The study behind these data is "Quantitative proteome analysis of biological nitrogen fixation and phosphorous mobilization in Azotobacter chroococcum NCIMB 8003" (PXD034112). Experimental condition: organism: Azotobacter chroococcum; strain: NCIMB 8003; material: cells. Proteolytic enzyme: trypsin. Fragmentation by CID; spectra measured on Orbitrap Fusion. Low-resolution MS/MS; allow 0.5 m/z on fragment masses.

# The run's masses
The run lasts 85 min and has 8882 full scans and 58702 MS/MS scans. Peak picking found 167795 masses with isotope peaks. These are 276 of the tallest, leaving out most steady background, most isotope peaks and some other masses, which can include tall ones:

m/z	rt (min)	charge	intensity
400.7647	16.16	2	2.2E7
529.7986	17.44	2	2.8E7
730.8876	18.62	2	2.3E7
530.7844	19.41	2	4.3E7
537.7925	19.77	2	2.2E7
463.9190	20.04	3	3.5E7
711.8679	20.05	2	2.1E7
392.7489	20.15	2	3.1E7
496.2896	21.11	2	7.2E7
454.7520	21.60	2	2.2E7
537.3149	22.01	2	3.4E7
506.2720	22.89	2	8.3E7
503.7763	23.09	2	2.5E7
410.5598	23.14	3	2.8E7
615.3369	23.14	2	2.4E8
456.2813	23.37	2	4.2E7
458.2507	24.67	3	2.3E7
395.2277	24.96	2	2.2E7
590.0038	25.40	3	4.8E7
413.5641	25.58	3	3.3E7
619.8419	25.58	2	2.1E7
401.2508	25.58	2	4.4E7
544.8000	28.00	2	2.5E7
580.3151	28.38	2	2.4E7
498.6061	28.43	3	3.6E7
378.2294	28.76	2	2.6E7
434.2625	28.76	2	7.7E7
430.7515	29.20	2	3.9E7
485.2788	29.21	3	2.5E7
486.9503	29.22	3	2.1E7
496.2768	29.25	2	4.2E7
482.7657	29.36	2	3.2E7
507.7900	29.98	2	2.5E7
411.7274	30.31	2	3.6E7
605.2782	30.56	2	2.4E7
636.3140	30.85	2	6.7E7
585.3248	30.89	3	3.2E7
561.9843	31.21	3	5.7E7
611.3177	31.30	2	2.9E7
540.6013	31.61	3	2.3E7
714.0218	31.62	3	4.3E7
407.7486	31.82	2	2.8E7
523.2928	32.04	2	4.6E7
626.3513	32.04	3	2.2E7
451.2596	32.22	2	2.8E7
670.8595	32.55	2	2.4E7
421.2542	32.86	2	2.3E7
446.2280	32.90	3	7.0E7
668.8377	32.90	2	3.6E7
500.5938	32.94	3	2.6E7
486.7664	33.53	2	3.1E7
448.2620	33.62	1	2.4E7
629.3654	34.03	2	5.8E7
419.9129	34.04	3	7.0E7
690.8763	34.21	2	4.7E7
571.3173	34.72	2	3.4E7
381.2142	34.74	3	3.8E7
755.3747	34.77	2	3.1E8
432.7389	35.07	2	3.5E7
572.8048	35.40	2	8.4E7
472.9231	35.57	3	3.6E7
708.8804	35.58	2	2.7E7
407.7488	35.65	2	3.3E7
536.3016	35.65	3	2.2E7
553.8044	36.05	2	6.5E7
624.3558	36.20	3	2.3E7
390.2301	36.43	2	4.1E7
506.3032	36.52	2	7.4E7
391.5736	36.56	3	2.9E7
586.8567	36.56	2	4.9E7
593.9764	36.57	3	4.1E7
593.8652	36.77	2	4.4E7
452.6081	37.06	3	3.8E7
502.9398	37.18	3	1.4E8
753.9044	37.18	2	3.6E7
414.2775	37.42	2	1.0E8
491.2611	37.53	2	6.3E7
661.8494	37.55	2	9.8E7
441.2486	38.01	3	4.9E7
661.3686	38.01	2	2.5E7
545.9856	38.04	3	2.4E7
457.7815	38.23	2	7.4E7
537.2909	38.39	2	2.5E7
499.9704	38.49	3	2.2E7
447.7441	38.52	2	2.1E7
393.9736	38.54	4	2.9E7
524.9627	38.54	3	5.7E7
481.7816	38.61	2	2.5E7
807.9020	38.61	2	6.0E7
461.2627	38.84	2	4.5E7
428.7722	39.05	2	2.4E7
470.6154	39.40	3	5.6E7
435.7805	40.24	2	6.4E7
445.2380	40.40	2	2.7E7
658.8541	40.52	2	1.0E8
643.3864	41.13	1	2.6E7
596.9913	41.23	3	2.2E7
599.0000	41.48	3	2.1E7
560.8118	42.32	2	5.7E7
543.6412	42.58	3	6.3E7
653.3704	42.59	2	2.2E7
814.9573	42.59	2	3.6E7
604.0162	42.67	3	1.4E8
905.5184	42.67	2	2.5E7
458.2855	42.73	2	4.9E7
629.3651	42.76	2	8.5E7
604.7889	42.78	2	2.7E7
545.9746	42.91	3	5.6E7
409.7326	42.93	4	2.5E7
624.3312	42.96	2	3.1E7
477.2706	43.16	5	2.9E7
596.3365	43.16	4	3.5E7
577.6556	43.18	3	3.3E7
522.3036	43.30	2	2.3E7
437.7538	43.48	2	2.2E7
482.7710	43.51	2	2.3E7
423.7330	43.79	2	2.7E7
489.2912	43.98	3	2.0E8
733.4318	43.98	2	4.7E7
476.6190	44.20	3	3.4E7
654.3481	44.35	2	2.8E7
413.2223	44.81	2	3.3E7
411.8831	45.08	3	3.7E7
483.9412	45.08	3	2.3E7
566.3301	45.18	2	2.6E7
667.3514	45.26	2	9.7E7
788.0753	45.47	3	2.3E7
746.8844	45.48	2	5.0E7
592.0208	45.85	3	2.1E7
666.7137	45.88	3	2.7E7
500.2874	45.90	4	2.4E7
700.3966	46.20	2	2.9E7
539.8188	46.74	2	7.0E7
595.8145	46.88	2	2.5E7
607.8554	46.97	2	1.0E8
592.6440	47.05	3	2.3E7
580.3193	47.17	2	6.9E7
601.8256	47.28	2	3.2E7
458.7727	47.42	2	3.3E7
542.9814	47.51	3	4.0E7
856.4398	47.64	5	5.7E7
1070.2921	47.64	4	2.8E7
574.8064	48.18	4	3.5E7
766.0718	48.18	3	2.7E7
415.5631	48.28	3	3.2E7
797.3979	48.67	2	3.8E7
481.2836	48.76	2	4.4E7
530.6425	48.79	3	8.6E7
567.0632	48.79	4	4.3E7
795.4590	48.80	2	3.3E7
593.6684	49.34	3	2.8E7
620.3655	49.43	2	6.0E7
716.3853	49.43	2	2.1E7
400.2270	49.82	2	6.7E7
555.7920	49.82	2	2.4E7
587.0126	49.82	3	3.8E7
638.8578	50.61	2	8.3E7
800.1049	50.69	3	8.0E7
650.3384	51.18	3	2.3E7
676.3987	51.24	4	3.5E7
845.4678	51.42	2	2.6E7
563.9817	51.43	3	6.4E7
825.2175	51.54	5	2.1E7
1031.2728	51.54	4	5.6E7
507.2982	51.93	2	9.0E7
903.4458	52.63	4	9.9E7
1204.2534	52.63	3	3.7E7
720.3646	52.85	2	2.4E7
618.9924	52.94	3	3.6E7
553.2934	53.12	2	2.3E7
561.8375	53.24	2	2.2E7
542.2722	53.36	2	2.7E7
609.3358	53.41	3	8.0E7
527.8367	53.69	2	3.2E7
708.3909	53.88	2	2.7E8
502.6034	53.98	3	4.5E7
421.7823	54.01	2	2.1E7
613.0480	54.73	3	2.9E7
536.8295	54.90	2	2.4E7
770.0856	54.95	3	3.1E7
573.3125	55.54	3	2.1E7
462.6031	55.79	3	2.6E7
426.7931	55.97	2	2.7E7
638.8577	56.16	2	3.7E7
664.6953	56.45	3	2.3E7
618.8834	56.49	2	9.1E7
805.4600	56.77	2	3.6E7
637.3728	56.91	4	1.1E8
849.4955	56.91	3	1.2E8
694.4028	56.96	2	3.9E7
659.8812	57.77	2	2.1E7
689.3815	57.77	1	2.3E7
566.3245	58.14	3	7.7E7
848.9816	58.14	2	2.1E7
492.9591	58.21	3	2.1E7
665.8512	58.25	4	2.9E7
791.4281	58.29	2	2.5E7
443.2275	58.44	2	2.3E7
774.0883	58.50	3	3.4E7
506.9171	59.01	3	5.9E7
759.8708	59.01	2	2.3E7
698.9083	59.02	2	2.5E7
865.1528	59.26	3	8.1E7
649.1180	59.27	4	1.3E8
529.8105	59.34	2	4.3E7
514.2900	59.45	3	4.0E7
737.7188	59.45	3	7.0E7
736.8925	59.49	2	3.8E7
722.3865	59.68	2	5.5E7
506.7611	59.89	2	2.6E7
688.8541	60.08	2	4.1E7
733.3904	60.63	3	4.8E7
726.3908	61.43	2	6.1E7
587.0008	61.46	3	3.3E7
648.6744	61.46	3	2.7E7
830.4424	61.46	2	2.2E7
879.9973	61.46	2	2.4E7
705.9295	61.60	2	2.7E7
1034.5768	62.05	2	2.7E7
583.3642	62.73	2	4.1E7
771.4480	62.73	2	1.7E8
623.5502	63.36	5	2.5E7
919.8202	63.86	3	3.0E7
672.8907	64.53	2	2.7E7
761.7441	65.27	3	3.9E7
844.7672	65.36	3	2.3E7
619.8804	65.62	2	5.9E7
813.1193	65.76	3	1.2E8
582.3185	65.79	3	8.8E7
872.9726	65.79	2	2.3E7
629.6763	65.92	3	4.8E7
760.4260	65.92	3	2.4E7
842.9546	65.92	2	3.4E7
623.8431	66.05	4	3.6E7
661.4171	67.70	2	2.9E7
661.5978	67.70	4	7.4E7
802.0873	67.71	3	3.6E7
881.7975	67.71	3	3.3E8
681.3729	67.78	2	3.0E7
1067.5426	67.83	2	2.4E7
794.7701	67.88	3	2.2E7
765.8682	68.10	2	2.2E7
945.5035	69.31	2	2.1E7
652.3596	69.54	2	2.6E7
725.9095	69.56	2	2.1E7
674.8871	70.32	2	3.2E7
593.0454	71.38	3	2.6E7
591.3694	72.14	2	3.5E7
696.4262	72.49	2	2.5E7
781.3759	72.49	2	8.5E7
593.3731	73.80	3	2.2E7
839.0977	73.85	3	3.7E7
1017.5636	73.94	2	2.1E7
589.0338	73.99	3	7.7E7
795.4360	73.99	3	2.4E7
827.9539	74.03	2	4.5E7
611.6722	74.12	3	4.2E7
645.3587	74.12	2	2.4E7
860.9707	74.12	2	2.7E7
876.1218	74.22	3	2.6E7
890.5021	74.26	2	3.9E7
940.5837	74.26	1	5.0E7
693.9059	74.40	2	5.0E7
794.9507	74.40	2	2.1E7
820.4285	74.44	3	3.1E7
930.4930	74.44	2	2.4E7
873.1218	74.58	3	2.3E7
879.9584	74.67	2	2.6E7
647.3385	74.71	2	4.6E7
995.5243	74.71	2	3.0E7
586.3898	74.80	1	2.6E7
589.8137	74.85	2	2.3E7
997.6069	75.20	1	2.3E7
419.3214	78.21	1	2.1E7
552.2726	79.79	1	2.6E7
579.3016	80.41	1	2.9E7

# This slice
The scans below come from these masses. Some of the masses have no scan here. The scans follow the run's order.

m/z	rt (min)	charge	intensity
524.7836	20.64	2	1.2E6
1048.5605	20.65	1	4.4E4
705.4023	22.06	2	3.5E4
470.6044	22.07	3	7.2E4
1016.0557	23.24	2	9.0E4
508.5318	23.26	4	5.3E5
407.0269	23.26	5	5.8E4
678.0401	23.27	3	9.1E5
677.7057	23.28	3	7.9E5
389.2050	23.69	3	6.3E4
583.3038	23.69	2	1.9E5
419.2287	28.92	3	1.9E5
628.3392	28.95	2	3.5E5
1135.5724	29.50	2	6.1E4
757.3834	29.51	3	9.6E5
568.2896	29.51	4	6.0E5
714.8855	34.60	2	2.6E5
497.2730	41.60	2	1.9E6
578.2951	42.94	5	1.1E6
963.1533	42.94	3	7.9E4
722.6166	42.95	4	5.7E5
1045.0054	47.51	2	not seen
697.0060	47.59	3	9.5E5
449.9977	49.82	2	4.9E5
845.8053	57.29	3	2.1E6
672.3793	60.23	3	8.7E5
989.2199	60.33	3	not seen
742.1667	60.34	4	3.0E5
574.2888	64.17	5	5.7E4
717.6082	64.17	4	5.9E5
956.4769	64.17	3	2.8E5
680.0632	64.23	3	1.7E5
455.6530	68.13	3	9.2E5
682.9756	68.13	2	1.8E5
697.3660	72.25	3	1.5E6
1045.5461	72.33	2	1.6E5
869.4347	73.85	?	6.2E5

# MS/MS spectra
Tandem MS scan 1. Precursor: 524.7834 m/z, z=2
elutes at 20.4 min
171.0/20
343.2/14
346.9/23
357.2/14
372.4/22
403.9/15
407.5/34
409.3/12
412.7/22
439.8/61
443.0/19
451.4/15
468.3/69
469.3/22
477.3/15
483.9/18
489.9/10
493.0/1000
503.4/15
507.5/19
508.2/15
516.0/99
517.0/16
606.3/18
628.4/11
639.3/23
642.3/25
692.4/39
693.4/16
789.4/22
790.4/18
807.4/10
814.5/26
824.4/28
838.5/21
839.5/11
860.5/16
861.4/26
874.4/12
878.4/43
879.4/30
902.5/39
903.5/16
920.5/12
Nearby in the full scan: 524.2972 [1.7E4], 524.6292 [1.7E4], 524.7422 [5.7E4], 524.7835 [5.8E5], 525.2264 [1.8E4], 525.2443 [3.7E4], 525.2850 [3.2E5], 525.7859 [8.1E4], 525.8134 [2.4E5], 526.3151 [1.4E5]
Ion assignments: [(171.0, "b2"), (346.9, "y5++"), (439.8, "y7++"), (516.0, "precursor-H2O++"), (642.3, "b6"), (692.4, "y5"), (693.4, "y5 isotope"), (861.4, "y7-NH3"), (878.4, "y7"), (879.4, "y7 isotope"), (902.5, "b8"), (903.5, "b8 isotope")]
Best match: AVADREM[+15.9949]LK
ID confidence: secure, 99%
Lower-ranked matches: -

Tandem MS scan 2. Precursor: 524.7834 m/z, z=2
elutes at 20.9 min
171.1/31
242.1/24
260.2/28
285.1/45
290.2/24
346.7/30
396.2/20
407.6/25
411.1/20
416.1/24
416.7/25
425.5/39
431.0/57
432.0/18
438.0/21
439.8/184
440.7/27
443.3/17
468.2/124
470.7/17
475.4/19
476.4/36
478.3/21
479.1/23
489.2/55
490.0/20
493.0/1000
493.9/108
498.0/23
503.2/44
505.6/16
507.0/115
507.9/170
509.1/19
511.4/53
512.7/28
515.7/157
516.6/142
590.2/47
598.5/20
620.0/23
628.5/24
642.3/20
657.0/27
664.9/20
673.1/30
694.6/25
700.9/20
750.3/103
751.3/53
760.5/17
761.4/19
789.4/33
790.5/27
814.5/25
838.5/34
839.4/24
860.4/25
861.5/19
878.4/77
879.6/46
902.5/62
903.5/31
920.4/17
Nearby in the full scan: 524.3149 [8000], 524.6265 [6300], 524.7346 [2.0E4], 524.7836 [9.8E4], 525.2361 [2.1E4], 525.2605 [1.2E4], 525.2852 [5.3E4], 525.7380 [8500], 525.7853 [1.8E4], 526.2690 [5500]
Same precursor as scan 1. The peaks in common include that scan's b2, b6, b8, y7 and y7++.
Ion assignments: [(171.1, "b2"), (260.2, "y2"), (439.8, "y7++"), (515.7, "precursor-H2O++"), (642.3, "b6"), (860.4, "y7-H2O"), (878.4, "y7"), (879.6, "y7 isotope"), (902.5, "b8"), (903.5, "b8 isotope")]
Best match: AVADREM[+15.9949]LK
ID confidence: secure, 99%
Lower-ranked matches: -

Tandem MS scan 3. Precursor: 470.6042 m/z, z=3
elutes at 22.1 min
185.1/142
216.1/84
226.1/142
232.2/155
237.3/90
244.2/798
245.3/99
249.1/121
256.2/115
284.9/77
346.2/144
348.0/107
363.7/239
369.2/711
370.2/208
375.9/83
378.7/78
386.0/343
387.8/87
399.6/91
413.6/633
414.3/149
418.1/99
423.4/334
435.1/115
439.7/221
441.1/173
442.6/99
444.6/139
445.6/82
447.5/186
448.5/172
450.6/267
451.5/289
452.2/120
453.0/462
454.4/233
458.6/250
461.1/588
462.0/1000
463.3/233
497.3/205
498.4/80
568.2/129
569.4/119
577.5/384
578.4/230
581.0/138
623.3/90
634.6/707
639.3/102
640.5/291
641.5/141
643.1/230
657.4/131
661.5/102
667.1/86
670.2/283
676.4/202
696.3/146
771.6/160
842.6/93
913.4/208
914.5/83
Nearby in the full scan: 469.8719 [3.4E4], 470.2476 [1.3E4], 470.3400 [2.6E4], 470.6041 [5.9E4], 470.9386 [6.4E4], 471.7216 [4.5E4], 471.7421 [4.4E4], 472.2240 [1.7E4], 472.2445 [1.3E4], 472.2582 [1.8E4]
Ion assignments: [(232.2, "y2"), (256.2, "b3 or b5++"), (284.9, "y5++"), (369.2, "y3"), (370.2, "y3 isotope"), (423.4, "y11+++"), (450.6, "y8++"), (497.3, "y4"), (498.4, "y4 isotope"), (568.2, "y5"), (577.5, "y10++"), (634.6, "y11++"), (639.3, "y6"), (640.5, "b6"), (641.5, "b6 isotope"), (670.2, "y12++"), (842.6, "b8"), (913.4, "b9"), (914.5, "b9 isotope")]
Best match: AALVREMAAKHGR
ID confidence: secure, 99%
Lower-ranked matches: -

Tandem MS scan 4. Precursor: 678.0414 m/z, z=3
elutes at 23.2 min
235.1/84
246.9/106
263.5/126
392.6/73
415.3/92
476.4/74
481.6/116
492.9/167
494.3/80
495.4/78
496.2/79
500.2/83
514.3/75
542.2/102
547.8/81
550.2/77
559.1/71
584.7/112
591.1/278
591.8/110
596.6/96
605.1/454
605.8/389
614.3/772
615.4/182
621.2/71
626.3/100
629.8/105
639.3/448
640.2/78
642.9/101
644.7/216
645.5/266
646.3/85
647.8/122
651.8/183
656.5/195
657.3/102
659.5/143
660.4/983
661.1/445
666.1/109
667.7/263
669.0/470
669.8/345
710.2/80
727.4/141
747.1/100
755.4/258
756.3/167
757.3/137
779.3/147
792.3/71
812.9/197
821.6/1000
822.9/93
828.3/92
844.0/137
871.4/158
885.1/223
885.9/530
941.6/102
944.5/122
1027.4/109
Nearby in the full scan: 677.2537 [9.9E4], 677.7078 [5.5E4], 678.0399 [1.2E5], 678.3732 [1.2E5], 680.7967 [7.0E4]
Ion assignments: [(235.1, "a2"), (614.3, "y5"), (615.4, "y5 isotope"), (639.3, "y11++"), (645.5, "b12++"), (727.4, "a7"), (755.4, "b7"), (792.3, "y14++"), (885.1, "y16++"), (941.6, "y8")]
Best match: VYKGAVHPHTAQQPQELK isolated at M+1
ID confidence: probable, 90%
Lower-ranked matches: -

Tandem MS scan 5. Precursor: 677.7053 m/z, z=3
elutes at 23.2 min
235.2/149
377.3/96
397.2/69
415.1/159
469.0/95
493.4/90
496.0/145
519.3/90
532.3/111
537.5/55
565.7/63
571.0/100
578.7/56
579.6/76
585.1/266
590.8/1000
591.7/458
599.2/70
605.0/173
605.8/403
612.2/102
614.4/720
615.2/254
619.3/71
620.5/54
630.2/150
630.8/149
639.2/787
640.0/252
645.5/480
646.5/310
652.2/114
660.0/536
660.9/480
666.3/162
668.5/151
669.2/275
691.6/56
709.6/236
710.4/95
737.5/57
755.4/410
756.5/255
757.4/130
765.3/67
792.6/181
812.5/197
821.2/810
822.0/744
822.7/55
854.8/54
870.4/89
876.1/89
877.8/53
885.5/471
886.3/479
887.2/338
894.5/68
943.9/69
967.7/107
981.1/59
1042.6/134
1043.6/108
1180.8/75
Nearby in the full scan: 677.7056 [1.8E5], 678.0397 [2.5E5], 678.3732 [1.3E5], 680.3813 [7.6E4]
Ion assignments: [(235.2, "a2"), (519.3, "b5"), (590.8, "y10++ or y16+++"), (614.4, "y5"), (615.2, "y5 isotope"), (639.2, "y11++"), (645.5, "b12++"), (709.6, "b13++"), (737.5, "b7-H2O"), (755.4, "b7"), (756.5, "b7 isotope"), (792.6, "y14++"), (821.2, "y15++"), (870.4, "y7"), (876.1, "y16-H2O++"), (885.5, "y16++"), (886.3, "b16++"), (1042.6, "y9"), (1043.6, "y9 isotope")]
Best match: VYKGAVHPHTAQQPQELK
ID confidence: secure, 99%
Lower-ranked matches: -

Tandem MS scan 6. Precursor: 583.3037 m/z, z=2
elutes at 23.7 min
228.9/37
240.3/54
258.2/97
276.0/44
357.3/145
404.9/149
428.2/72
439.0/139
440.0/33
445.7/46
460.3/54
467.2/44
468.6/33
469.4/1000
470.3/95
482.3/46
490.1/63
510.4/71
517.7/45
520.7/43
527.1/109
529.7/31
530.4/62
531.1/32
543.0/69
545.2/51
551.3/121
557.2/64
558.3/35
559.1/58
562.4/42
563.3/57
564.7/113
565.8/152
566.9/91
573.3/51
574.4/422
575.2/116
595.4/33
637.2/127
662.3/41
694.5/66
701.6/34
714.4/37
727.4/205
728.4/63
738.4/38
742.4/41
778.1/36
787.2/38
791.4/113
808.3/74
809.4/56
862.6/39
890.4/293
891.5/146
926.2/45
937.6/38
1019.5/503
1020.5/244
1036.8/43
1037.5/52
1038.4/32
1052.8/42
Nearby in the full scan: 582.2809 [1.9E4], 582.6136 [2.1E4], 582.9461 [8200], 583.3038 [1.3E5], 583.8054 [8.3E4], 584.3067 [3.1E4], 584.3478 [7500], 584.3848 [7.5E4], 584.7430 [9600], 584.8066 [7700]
Ion assignments: [(258.2, "y2-H2O"), (276.0, "y2"), (404.9, "y7++"), (439.0, "y3"), (440.0, "y3 isotope"), (469.4, "y8++"), (527.1, "y9++"), (563.3, "y5-H2O"), (574.4, "precursor-H2O++"), (727.4, "b7"), (728.4, "b7 isotope"), (791.4, "y7-NH3"), (808.3, "y7"), (890.4, "b8"), (891.5, "b8 isotope"), (937.6, "y8"), (1019.5, "b9"), (1020.5, "b9 isotope")]
Best match: LDEARAAYEK
ID confidence: secure, 99%
Lower-ranked matches: -

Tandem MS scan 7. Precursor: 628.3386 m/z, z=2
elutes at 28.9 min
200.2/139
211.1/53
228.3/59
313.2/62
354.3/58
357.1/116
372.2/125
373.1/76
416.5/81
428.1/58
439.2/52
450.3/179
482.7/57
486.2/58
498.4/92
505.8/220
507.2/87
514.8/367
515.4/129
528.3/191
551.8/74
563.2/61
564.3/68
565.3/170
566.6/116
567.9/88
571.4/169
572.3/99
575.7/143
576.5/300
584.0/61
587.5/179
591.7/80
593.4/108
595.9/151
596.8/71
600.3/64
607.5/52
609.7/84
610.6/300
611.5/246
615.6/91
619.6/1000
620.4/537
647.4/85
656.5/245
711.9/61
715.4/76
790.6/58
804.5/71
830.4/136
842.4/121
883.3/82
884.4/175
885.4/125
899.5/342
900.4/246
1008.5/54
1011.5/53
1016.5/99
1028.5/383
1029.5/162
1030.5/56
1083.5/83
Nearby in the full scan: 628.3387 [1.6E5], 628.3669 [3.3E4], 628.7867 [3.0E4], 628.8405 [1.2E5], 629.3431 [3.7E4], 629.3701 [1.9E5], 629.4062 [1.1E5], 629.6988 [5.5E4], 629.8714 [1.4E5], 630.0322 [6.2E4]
Ion assignments: [(200.2, "a2"), (211.1, "b2-NH3"), (228.3, "b2"), (354.3, "y3-H2O"), (357.1, "b3"), (372.2, "y3"), (450.3, "y7++"), (514.8, "y8++"), (528.3, "y4"), (571.4, "y9++"), (600.3, "b5"), (619.6, "precursor-H2O++"), (656.5, "y5"), (842.4, "y6"), (884.4, "b7"), (885.4, "b7 isotope"), (899.5, "y7"), (900.4, "y7 isotope"), (1011.5, "y8-NH3"), (1028.5, "y8"), (1029.5, "y8 isotope")]
Best match: NIEGWQRPQK
ID confidence: secure, 99%
Lower-ranked matches: -

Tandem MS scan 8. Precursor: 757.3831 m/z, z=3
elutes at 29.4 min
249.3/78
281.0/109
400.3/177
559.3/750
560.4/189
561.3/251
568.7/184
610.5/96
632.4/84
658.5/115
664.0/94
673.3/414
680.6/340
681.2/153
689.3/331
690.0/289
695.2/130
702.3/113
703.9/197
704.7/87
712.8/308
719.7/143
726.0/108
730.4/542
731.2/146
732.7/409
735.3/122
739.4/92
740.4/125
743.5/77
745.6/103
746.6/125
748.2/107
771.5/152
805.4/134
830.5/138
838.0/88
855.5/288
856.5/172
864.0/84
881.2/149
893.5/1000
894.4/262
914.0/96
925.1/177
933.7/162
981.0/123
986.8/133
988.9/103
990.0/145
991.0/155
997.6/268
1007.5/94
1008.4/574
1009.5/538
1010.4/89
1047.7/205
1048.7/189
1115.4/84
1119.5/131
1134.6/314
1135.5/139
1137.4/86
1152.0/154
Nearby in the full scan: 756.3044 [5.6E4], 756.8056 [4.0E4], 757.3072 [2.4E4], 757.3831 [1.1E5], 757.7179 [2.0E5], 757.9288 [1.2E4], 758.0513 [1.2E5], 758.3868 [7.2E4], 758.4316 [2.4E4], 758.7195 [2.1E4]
Ion assignments: [(249.3, "a2"), (559.3, "y6"), (560.4, "y6 isotope"), (561.3, "b4"), (658.5, "b5"), (673.3, "y7"), (680.6, "b12-H2O++"), (689.3, "b12++"), (730.4, "y8"), (731.2, "y8 isotope"), (805.4, "b6"), (855.5, "y17++"), (893.5, "y9"), (894.4, "y9 isotope"), (933.7, "y18++"), (997.6, "y19++"), (1008.4, "y10"), (1047.7, "b9"), (1119.5, "y11-NH3"), (1134.6, "b10"), (1135.5, "b10 isotope")]
Best match: IYQRPFGGQSKDYGNGGQAAR
ID confidence: secure, 99%
Lower-ranked matches: -

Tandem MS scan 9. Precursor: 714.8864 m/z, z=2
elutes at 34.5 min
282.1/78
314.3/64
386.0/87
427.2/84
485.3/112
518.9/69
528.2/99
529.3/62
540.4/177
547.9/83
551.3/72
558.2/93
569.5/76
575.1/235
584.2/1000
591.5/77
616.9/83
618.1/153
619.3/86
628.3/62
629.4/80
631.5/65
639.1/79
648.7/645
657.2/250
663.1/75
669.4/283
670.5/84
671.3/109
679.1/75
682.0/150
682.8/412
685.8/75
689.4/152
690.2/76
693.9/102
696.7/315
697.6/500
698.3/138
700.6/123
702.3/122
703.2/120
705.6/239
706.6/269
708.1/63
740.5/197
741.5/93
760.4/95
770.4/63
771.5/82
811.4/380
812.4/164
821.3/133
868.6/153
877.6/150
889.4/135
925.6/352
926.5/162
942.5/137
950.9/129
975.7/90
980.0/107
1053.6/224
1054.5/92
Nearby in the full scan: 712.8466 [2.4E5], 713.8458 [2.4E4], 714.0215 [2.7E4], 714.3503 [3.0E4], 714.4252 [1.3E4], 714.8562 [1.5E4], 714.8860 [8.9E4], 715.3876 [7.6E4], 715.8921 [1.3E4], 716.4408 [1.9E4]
Ion assignments: [(427.2, "b5"), (540.4, "b6"), (584.2, "b13++"), (648.7, "b14++"), (669.4, "b7"), (670.5, "b7 isotope"), (689.4, "y7"), (690.2, "y7 isotope"), (740.5, "b8"), (741.5, "b8 isotope"), (760.4, "y8"), (811.4, "b9"), (812.4, "b9 isotope"), (868.6, "b10"), (889.4, "y9"), (925.6, "b11"), (926.5, "b11 isotope"), (1053.6, "b12"), (1054.5, "b12 isotope")]
Best match: GARAAIEAAGGKIED
ID confidence: secure, 99%
Lower-ranked matches: -

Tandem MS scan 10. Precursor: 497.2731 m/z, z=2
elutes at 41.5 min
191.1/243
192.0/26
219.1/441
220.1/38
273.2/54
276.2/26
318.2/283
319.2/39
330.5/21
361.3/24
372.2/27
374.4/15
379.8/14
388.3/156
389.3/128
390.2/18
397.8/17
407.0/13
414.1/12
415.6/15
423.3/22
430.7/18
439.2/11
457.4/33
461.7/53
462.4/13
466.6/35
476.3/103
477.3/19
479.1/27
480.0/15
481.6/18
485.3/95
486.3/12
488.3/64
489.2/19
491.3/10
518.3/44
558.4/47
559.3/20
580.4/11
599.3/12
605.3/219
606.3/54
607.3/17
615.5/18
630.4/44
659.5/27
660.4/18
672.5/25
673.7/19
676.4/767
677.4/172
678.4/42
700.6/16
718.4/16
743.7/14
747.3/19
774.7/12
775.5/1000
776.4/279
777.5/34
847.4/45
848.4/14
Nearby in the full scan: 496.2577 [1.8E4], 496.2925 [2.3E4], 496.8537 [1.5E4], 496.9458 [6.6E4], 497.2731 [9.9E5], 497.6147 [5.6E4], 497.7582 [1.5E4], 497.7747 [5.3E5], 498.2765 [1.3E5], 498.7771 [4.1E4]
Ion assignments: [(191.1, "a2"), (219.1, "b2"), (276.2, "y2"), (318.2, "b3"), (361.3, "a4"), (388.3, "y7++"), (389.3, "y3 or b4"), (476.3, "y4"), (477.3, "y4 isotope"), (488.3, "precursor-H2O++"), (518.3, "b5"), (605.3, "y5 or b6"), (676.4, "y6"), (677.4, "y6 isotope"), (775.5, "y7"), (776.4, "y7 isotope"), (847.4, "b8"), (848.4, "b8 isotope")]
Best match: AFVAESLEK
ID confidence: secure, 99%
Lower-ranked matches: -

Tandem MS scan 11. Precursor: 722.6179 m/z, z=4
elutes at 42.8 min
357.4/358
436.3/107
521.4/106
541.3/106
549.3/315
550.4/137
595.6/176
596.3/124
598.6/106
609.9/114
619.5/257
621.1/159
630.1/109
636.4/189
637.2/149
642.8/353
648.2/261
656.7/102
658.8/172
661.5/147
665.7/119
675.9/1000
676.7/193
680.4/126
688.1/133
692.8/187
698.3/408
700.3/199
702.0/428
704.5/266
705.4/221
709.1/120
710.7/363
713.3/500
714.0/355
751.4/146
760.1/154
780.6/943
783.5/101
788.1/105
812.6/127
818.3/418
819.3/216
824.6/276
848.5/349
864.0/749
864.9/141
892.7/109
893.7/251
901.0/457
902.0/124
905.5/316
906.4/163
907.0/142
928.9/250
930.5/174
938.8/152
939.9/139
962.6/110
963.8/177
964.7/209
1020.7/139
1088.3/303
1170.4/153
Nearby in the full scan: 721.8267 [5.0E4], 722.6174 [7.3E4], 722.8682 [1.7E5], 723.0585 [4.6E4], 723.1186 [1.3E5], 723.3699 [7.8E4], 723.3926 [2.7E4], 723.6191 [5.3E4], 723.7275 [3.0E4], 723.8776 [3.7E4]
Ion assignments: [(357.4, "y6++"), (436.3, "b4"), (549.3, "b5"), (550.4, "b5 isotope"), (619.5, "y15+++"), (621.1, "b12++"), (713.3, "y6"), (760.1, "y12++"), (780.6, "y20+++"), (818.3, "y21+++"), (824.6, "y13++"), (848.5, "b8"), (864.0, "y22+++"), (892.7, "b16++ or y14++"), (905.5, "b24+++"), (928.9, "y15++"), (963.8, "y16++"), (1020.7, "y17++"), (1088.3, "b19++"), (1170.4, "y20++")]
Best match: VAQHLGLELAAHEEREFEDGEHKSR
ID confidence: secure, 99%
Lower-ranked matches: -

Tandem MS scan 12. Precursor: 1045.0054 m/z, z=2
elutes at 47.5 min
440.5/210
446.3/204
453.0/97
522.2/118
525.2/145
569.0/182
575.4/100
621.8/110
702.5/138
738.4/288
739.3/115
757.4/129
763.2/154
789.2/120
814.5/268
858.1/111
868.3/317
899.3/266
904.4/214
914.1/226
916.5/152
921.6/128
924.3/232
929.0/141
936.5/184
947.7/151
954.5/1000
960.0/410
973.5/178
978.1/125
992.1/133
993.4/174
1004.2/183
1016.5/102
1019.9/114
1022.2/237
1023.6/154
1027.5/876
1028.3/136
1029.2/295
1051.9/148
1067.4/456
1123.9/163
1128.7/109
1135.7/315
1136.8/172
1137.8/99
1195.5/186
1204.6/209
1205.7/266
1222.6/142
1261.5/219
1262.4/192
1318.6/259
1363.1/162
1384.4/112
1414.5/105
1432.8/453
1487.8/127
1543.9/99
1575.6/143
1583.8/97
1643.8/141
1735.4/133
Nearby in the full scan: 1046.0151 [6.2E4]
Ion assignments: [(446.3, "y4"), (575.4, "y5"), (738.4, "y6"), (739.3, "y6 isotope"), (868.3, "y16++"), (936.5, "y8-H2O"), (954.5, "y8"), (960.0, "y18++"), (1016.5, "y19++"), (1067.4, "y9"), (1135.7, "b12"), (1136.8, "b12 isotope"), (1204.6, "y10"), (1205.7, "b13-NH3"), (1222.6, "b13"), (1261.5, "y11"), (1262.4, "y11 isotope"), (1318.6, "y12"), (1432.8, "y13"), (1643.8, "b16")]
Best match: GIALC[+57.0215]AANGGHISEYEGVDR
ID confidence: secure, 99%
Lower-ranked matches: -

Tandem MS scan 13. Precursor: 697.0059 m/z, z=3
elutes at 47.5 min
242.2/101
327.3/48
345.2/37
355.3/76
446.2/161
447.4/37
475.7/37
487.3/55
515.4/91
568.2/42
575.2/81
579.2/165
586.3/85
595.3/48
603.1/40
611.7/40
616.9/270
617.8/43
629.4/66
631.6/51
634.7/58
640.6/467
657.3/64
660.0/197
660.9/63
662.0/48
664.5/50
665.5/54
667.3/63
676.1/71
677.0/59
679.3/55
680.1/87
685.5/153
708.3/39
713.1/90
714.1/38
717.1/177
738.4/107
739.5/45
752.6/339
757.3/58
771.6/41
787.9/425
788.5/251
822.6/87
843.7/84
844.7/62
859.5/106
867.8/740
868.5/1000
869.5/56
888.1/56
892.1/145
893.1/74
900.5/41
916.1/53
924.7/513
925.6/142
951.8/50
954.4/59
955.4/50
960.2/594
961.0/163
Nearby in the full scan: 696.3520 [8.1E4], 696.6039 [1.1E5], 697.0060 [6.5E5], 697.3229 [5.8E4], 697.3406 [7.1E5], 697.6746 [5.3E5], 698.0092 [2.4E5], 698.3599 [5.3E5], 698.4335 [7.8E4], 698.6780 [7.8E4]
Same neutral mass as scan 12, at another charge and at about the same time. The peaks in common include that scan's y4, y5, y6, y8, y16++ and y18++.
Ion assignments: [(242.2, "b3"), (355.3, "b4"), (446.2, "y4"), (447.4, "y4 isotope"), (515.4, "b5"), (575.2, "y5"), (579.2, "y16+++"), (586.3, "b6"), (616.9, "y17+++"), (629.4, "a7"), (640.6, "y18+++"), (657.3, "b7"), (660.0, "y12++"), (717.1, "y13++"), (738.4, "y6"), (739.5, "y6 isotope"), (752.6, "y14++"), (787.9, "y15++"), (822.6, "b16++"), (867.8, "y16++"), (900.5, "b18++"), (924.7, "y17++"), (954.4, "y8"), (960.2, "y18++")]
Best match: GIALC[+57.0215]AANGGHISEYEGVDR
ID confidence: secure, 99%
Lower-ranked matches: -

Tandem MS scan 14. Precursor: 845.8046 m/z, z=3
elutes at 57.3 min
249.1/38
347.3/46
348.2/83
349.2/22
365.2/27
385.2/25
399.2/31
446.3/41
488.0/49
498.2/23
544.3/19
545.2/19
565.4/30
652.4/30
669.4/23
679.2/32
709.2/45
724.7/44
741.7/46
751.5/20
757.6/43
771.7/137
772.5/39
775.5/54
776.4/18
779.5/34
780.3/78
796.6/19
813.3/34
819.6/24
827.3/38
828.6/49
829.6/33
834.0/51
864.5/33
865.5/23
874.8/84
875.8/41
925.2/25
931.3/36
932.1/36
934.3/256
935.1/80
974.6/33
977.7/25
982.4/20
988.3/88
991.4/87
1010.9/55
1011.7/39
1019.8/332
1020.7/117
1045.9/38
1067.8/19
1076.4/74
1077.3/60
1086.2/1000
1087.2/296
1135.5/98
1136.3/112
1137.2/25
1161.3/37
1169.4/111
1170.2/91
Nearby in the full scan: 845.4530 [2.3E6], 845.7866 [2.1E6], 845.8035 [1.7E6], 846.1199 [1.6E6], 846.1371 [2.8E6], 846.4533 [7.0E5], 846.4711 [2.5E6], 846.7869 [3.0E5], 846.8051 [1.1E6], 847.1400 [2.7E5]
Ion assignments: [(385.2, "b4"), (446.3, "y4"), (498.2, "b5"), (652.4, "b7-NH3"), (669.4, "b7"), (771.7, "y15++"), (775.5, "y7"), (776.4, "y7 isotope"), (934.3, "y18++"), (974.6, "y9"), (988.3, "b20++"), (991.4, "y19++"), (1019.8, "y20++"), (1076.4, "y21++"), (1169.4, "y23++")]
Best match: VVDALGNPIDGKGPIDAKLTDAVEK
ID confidence: secure, 99%
Lower-ranked matches: -

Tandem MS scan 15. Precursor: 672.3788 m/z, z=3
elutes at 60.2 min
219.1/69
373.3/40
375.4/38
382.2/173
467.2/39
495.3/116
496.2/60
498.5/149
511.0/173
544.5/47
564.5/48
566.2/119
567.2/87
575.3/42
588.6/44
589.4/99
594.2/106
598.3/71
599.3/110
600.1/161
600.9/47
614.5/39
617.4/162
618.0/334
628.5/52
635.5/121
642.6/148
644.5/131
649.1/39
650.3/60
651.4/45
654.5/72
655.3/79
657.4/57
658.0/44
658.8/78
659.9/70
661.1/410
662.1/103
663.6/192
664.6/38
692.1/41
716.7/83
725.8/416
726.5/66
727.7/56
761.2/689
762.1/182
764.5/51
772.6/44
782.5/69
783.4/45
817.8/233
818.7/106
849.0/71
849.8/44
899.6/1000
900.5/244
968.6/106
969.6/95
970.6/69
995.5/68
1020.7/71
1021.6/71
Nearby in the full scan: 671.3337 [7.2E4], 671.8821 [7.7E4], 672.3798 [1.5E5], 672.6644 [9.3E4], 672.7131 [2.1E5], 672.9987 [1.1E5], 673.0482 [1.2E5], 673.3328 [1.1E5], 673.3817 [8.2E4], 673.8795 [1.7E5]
Ion assignments: [(219.1, "b2"), (382.2, "b3"), (495.3, "b4"), (498.5, "b9++"), (511.0, "y10++"), (566.2, "b5"), (575.3, "b11++"), (617.4, "y12++"), (661.1, "y13++"), (725.8, "y14++"), (761.2, "y15++"), (772.6, "b15++"), (782.5, "b7"), (783.4, "b7 isotope"), (817.8, "y16++"), (995.5, "b9"), (1020.7, "y10")]
Best match: AFYIAESGRPGPVVVDIPK
ID confidence: favoured, 75%
Lower-ranked matches: AFYLAESGRPGPVVVDIPK (outside chance, 25%)

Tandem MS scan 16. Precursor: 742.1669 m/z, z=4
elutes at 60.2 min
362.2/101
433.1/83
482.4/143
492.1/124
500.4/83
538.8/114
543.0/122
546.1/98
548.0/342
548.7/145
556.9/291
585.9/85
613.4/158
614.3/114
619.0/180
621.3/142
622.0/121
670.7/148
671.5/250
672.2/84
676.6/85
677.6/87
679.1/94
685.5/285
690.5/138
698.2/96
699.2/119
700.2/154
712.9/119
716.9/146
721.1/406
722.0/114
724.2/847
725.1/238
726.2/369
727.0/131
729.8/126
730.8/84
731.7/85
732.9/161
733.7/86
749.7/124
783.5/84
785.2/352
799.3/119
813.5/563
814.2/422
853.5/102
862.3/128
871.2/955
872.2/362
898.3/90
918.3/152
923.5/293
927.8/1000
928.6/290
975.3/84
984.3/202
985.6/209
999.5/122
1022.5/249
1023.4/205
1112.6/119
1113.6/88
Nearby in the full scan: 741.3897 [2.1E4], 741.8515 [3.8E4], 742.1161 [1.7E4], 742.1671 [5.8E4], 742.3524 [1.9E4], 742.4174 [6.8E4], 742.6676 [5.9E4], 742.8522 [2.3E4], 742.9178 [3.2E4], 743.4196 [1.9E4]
Ion assignments: [(500.4, "b9++ or y14+++"), (556.9, "b10++"), (685.5, "y12++"), (721.1, "y13++"), (726.2, "b14-H2O++"), (749.7, "y14++"), (785.2, "y15++"), (813.5, "y7"), (871.2, "y17++"), (898.3, "b8 or b18++"), (927.8, "y18++"), (984.3, "y19++"), (999.5, "b9"), (1112.6, "b10 or b22++")]
Best match: VVLNKENTTIIDGAGAQADIEARVAQIR
ID confidence: probable, 90%
Lower-ranked matches: -

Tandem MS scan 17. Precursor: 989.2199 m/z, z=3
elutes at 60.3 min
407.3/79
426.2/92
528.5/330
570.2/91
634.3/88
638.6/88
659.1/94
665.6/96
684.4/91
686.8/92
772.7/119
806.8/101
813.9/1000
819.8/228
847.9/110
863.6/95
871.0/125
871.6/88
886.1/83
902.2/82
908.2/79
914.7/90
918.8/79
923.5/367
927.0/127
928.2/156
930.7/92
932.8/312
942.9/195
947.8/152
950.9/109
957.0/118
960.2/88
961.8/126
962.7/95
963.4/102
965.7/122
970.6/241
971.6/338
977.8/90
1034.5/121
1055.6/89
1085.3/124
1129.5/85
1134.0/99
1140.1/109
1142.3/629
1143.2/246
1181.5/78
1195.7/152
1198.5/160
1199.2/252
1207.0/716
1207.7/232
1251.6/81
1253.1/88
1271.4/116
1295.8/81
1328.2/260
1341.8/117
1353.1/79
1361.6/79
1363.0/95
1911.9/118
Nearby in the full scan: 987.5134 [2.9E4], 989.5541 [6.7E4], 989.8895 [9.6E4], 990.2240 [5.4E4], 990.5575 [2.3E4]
Ion assignments: [(407.3, "y7++"), (426.2, "b4"), (528.5, "y9++"), (871.0, "y17++"), (923.5, "y26+++"), (971.6, "a9"), (1034.5, "y20++"), (1055.6, "y9"), (1085.3, "y21++"), (1142.3, "y22++"), (1181.5, "b23-H2O++"), (1207.0, "y23++"), (1207.7, "b11-H2O"), (1328.2, "y25++")]
Best match: VVLNKENTTIIDGAGAQADIEARVAQIR
ID confidence: probable, 90%
Lower-ranked matches: -

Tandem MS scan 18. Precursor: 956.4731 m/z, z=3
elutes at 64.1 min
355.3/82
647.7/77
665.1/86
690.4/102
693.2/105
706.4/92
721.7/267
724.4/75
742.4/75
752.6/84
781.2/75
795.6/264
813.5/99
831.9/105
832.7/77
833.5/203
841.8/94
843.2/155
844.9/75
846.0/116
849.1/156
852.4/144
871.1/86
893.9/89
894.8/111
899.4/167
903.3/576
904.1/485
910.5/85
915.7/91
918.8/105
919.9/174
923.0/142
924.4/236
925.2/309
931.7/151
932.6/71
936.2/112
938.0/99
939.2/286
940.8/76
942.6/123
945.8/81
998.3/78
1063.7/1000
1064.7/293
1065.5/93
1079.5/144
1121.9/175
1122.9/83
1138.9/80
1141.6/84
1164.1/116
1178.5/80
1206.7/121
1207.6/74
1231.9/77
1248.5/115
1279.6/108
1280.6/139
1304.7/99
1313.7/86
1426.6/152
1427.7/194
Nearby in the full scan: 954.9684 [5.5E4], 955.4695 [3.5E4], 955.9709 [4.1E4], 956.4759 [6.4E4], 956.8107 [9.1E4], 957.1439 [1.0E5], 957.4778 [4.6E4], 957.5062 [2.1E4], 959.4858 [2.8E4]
Ion assignments: [(706.4, "b6"), (721.7, "b12++ or y18+++"), (831.9, "y14++"), (852.4, "y7"), (893.9, "b15-H2O++"), (903.3, "b15++"), (942.6, "b16-H2O++"), (1063.7, "y9"), (1064.7, "y9 isotope"), (1178.5, "y10"), (1248.5, "y21++"), (1279.6, "y11"), (1426.6, "y12")]
Best match: DKEGLYEIEKHVFTDPNTNSLMMR
ID confidence: probable, 90%
Lower-ranked matches: -

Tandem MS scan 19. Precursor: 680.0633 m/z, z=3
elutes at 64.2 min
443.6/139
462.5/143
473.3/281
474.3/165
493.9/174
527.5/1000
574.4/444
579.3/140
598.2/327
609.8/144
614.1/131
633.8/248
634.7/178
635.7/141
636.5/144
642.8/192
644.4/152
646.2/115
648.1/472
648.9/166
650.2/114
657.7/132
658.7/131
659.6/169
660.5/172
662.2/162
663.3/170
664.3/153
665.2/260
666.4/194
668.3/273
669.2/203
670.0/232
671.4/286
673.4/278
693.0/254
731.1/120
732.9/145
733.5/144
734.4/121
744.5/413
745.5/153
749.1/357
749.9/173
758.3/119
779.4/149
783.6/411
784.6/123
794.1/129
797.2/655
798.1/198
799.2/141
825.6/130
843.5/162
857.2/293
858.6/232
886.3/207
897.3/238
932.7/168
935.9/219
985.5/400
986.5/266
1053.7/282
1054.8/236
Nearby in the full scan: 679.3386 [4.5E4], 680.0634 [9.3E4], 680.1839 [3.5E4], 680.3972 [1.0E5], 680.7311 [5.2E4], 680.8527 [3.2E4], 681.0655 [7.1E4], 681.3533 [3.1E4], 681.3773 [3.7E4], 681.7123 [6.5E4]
Ion assignments: [(473.3, "y4"), (527.5, "y10++"), (574.4, "y5"), (598.2, "b12++"), (648.1, "b13++"), (673.4, "y6"), (732.9, "b15++"), (744.5, "y7"), (745.5, "y7 isotope"), (783.6, "b16++"), (843.5, "y8"), (932.7, "b19++"), (985.5, "b10"), (986.5, "b10 isotope"), (1053.7, "y10"), (1054.8, "y10 isotope")]
Best match: KVAC[+57.0215]GAAEVVPLVAVTNLAR
ID confidence: secure, 99%
Lower-ranked matches: -

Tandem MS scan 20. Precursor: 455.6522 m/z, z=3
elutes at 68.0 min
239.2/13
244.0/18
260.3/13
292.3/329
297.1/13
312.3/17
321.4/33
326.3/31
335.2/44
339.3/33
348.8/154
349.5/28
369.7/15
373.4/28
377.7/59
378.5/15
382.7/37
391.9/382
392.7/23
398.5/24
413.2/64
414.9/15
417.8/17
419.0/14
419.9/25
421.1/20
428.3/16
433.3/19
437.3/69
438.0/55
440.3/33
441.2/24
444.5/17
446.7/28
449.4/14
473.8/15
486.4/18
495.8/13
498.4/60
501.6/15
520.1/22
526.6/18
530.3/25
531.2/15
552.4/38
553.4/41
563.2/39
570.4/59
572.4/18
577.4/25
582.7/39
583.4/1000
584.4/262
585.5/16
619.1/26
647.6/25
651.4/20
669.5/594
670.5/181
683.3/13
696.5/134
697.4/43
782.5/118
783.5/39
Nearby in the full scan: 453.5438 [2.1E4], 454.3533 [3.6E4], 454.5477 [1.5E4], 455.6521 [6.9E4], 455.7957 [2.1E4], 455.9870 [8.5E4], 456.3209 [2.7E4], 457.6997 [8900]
Ion assignments: [(292.3, "y5++"), (348.8, "y6++"), (373.4, "y3"), (391.9, "b8++"), (552.4, "b6-H2O"), (570.4, "b6"), (583.4, "y5"), (584.4, "y5 isotope"), (619.1, "y11++"), (647.6, "y12++"), (651.4, "b7-H2O"), (669.5, "b7"), (670.5, "b7 isotope"), (696.5, "y6"), (697.4, "y6 isotope"), (782.5, "b8"), (783.5, "b8 isotope")]
Best match: AGVKLTVLPLLLK
ID confidence: favoured, 75%
Lower-ranked matches: AGVKLTVLPILLK (outside chance, 25%)

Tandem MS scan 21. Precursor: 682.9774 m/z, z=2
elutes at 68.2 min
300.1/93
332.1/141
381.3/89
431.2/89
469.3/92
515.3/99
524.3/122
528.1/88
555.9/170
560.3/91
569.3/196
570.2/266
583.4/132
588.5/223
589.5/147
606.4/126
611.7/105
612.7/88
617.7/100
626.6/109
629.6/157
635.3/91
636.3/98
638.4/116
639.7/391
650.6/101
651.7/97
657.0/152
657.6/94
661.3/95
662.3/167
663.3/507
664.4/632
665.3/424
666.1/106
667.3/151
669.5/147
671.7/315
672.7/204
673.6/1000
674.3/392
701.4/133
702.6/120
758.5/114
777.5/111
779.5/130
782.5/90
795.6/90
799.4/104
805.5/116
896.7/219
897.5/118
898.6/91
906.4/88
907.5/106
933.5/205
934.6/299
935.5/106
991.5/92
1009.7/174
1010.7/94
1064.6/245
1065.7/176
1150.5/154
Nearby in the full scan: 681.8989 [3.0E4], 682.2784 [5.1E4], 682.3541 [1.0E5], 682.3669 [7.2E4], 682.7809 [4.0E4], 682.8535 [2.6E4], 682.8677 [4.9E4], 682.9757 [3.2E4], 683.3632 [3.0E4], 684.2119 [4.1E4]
Ion assignments: [(469.3, "b5"), (583.4, "y5"), (669.5, "b7"), (673.6, "precursor-H2O++"), (782.5, "b8"), (795.6, "y7"), (896.7, "y8"), (897.5, "y8 isotope"), (1009.7, "y9"), (1010.7, "y9 isotope")]
Best match: AGVKLTVLPLLLK
ID confidence: favoured, 75%
Lower-ranked matches: AGVKLTVLPILLK (outside chance, 20%)

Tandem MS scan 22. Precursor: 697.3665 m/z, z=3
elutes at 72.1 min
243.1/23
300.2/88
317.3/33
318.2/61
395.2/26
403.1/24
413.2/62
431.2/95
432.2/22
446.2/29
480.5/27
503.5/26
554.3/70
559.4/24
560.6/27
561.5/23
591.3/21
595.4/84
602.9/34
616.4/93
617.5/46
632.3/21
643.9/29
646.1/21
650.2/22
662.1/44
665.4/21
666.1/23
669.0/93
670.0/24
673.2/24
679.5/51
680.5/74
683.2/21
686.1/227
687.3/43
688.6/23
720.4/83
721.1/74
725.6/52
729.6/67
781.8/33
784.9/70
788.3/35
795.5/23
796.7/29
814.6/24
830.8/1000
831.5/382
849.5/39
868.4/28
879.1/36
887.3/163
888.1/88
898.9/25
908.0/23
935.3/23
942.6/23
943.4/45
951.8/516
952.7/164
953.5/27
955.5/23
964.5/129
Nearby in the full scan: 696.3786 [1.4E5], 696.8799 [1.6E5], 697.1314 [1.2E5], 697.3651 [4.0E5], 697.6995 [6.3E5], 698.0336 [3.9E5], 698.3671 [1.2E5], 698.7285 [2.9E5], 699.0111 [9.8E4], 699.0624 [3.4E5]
Ion assignments: [(300.2, "b3-H2O or y3-NH3"), (317.3, "y3"), (318.2, "b3"), (431.2, "b4"), (432.2, "b4 isotope"), (595.4, "y5 or y11++"), (669.0, "y12++"), (830.8, "y15++"), (868.4, "y8"), (887.3, "y16++ or b16++"), (951.8, "y17++")]
Best match: STELPLLFALHGSEDYAAR
ID confidence: secure, 99%
Lower-ranked matches: -

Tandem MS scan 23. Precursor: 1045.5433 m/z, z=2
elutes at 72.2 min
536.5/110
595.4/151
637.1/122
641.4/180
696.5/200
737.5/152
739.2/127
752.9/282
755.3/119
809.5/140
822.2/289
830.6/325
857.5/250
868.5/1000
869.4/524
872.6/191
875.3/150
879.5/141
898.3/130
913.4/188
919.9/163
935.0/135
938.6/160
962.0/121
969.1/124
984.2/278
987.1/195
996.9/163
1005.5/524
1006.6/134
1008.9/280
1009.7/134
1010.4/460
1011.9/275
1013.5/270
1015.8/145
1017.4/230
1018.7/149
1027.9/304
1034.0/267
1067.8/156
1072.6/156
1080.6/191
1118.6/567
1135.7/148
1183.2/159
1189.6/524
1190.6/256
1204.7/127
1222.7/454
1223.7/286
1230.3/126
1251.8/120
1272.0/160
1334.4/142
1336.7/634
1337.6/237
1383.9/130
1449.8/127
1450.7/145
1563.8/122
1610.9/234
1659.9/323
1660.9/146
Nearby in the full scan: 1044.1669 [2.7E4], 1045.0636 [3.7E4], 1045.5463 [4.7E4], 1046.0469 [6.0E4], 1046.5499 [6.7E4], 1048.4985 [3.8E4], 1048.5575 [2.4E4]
Ion assignments: [(595.4, "y5"), (641.4, "b6"), (830.6, "y15++"), (868.5, "y8"), (869.4, "y8 isotope"), (1005.5, "y9"), (1006.6, "y9 isotope"), (1118.6, "y10"), (1189.6, "y11"), (1190.6, "y11 isotope"), (1204.7, "b11-H2O"), (1222.7, "b11"), (1223.7, "b11 isotope"), (1251.8, "a12"), (1336.7, "y12"), (1337.6, "y12 isotope"), (1449.8, "y13"), (1610.9, "b15"), (1659.9, "y15"), (1660.9, "y15 isotope")]
Best match: STELPLLFALHGSEDYAAR
ID confidence: secure, 99%
Lower-ranked matches: -

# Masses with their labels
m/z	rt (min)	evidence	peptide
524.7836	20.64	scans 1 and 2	AVADREM[+15.9949]LK
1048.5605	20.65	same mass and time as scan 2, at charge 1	AVADREM[+15.9949]LK
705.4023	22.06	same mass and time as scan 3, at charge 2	AALVREMAAKHGR
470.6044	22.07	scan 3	AALVREMAAKHGR
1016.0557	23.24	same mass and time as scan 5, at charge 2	VYKGAVHPHTAQQPQELK
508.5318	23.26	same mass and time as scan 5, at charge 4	VYKGAVHPHTAQQPQELK
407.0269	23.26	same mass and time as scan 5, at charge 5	VYKGAVHPHTAQQPQELK
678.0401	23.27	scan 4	VYKGAVHPHTAQQPQELK isolated at M+1
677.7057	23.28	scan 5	VYKGAVHPHTAQQPQELK
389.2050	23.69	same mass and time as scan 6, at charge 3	LDEARAAYEK
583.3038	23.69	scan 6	LDEARAAYEK
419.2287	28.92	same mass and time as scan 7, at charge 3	NIEGWQRPQK
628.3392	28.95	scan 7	NIEGWQRPQK
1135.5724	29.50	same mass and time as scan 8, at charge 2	IYQRPFGGQSKDYGNGGQAAR
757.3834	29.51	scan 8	IYQRPFGGQSKDYGNGGQAAR
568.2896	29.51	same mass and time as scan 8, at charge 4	IYQRPFGGQSKDYGNGGQAAR
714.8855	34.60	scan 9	GARAAIEAAGGKIED
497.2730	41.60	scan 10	AFVAESLEK
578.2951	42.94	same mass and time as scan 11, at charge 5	VAQHLGLELAAHEEREFEDGEHKSR
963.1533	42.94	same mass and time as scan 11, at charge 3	VAQHLGLELAAHEEREFEDGEHKSR
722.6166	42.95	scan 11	VAQHLGLELAAHEEREFEDGEHKSR
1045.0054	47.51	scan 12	GIALC[+57.0215]AANGGHISEYEGVDR
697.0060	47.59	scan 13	GIALC[+57.0215]AANGGHISEYEGVDR
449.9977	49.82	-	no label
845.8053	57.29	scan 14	VVDALGNPIDGKGPIDAKLTDAVEK
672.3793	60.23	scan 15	AFYIAESGRPGPVVVDIPK (I or L uncertain)
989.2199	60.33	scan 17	VVLNKENTTIIDGAGAQADIEARVAQIR
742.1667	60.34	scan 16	VVLNKENTTIIDGAGAQADIEARVAQIR
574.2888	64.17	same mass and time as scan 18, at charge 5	DKEGLYEIEKHVFTDPNTNSLMMR
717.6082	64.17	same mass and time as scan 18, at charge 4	DKEGLYEIEKHVFTDPNTNSLMMR
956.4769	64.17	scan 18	DKEGLYEIEKHVFTDPNTNSLMMR
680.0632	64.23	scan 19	KVAC[+57.0215]GAAEVVPLVAVTNLAR
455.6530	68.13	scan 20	AGVKLTVLPLLLK (I or L uncertain)
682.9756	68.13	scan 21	AGVKLTVLPLLLK (I or L uncertain)
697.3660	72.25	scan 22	STELPLLFALHGSEDYAAR
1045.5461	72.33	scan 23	STELPLLFALHGSEDYAAR
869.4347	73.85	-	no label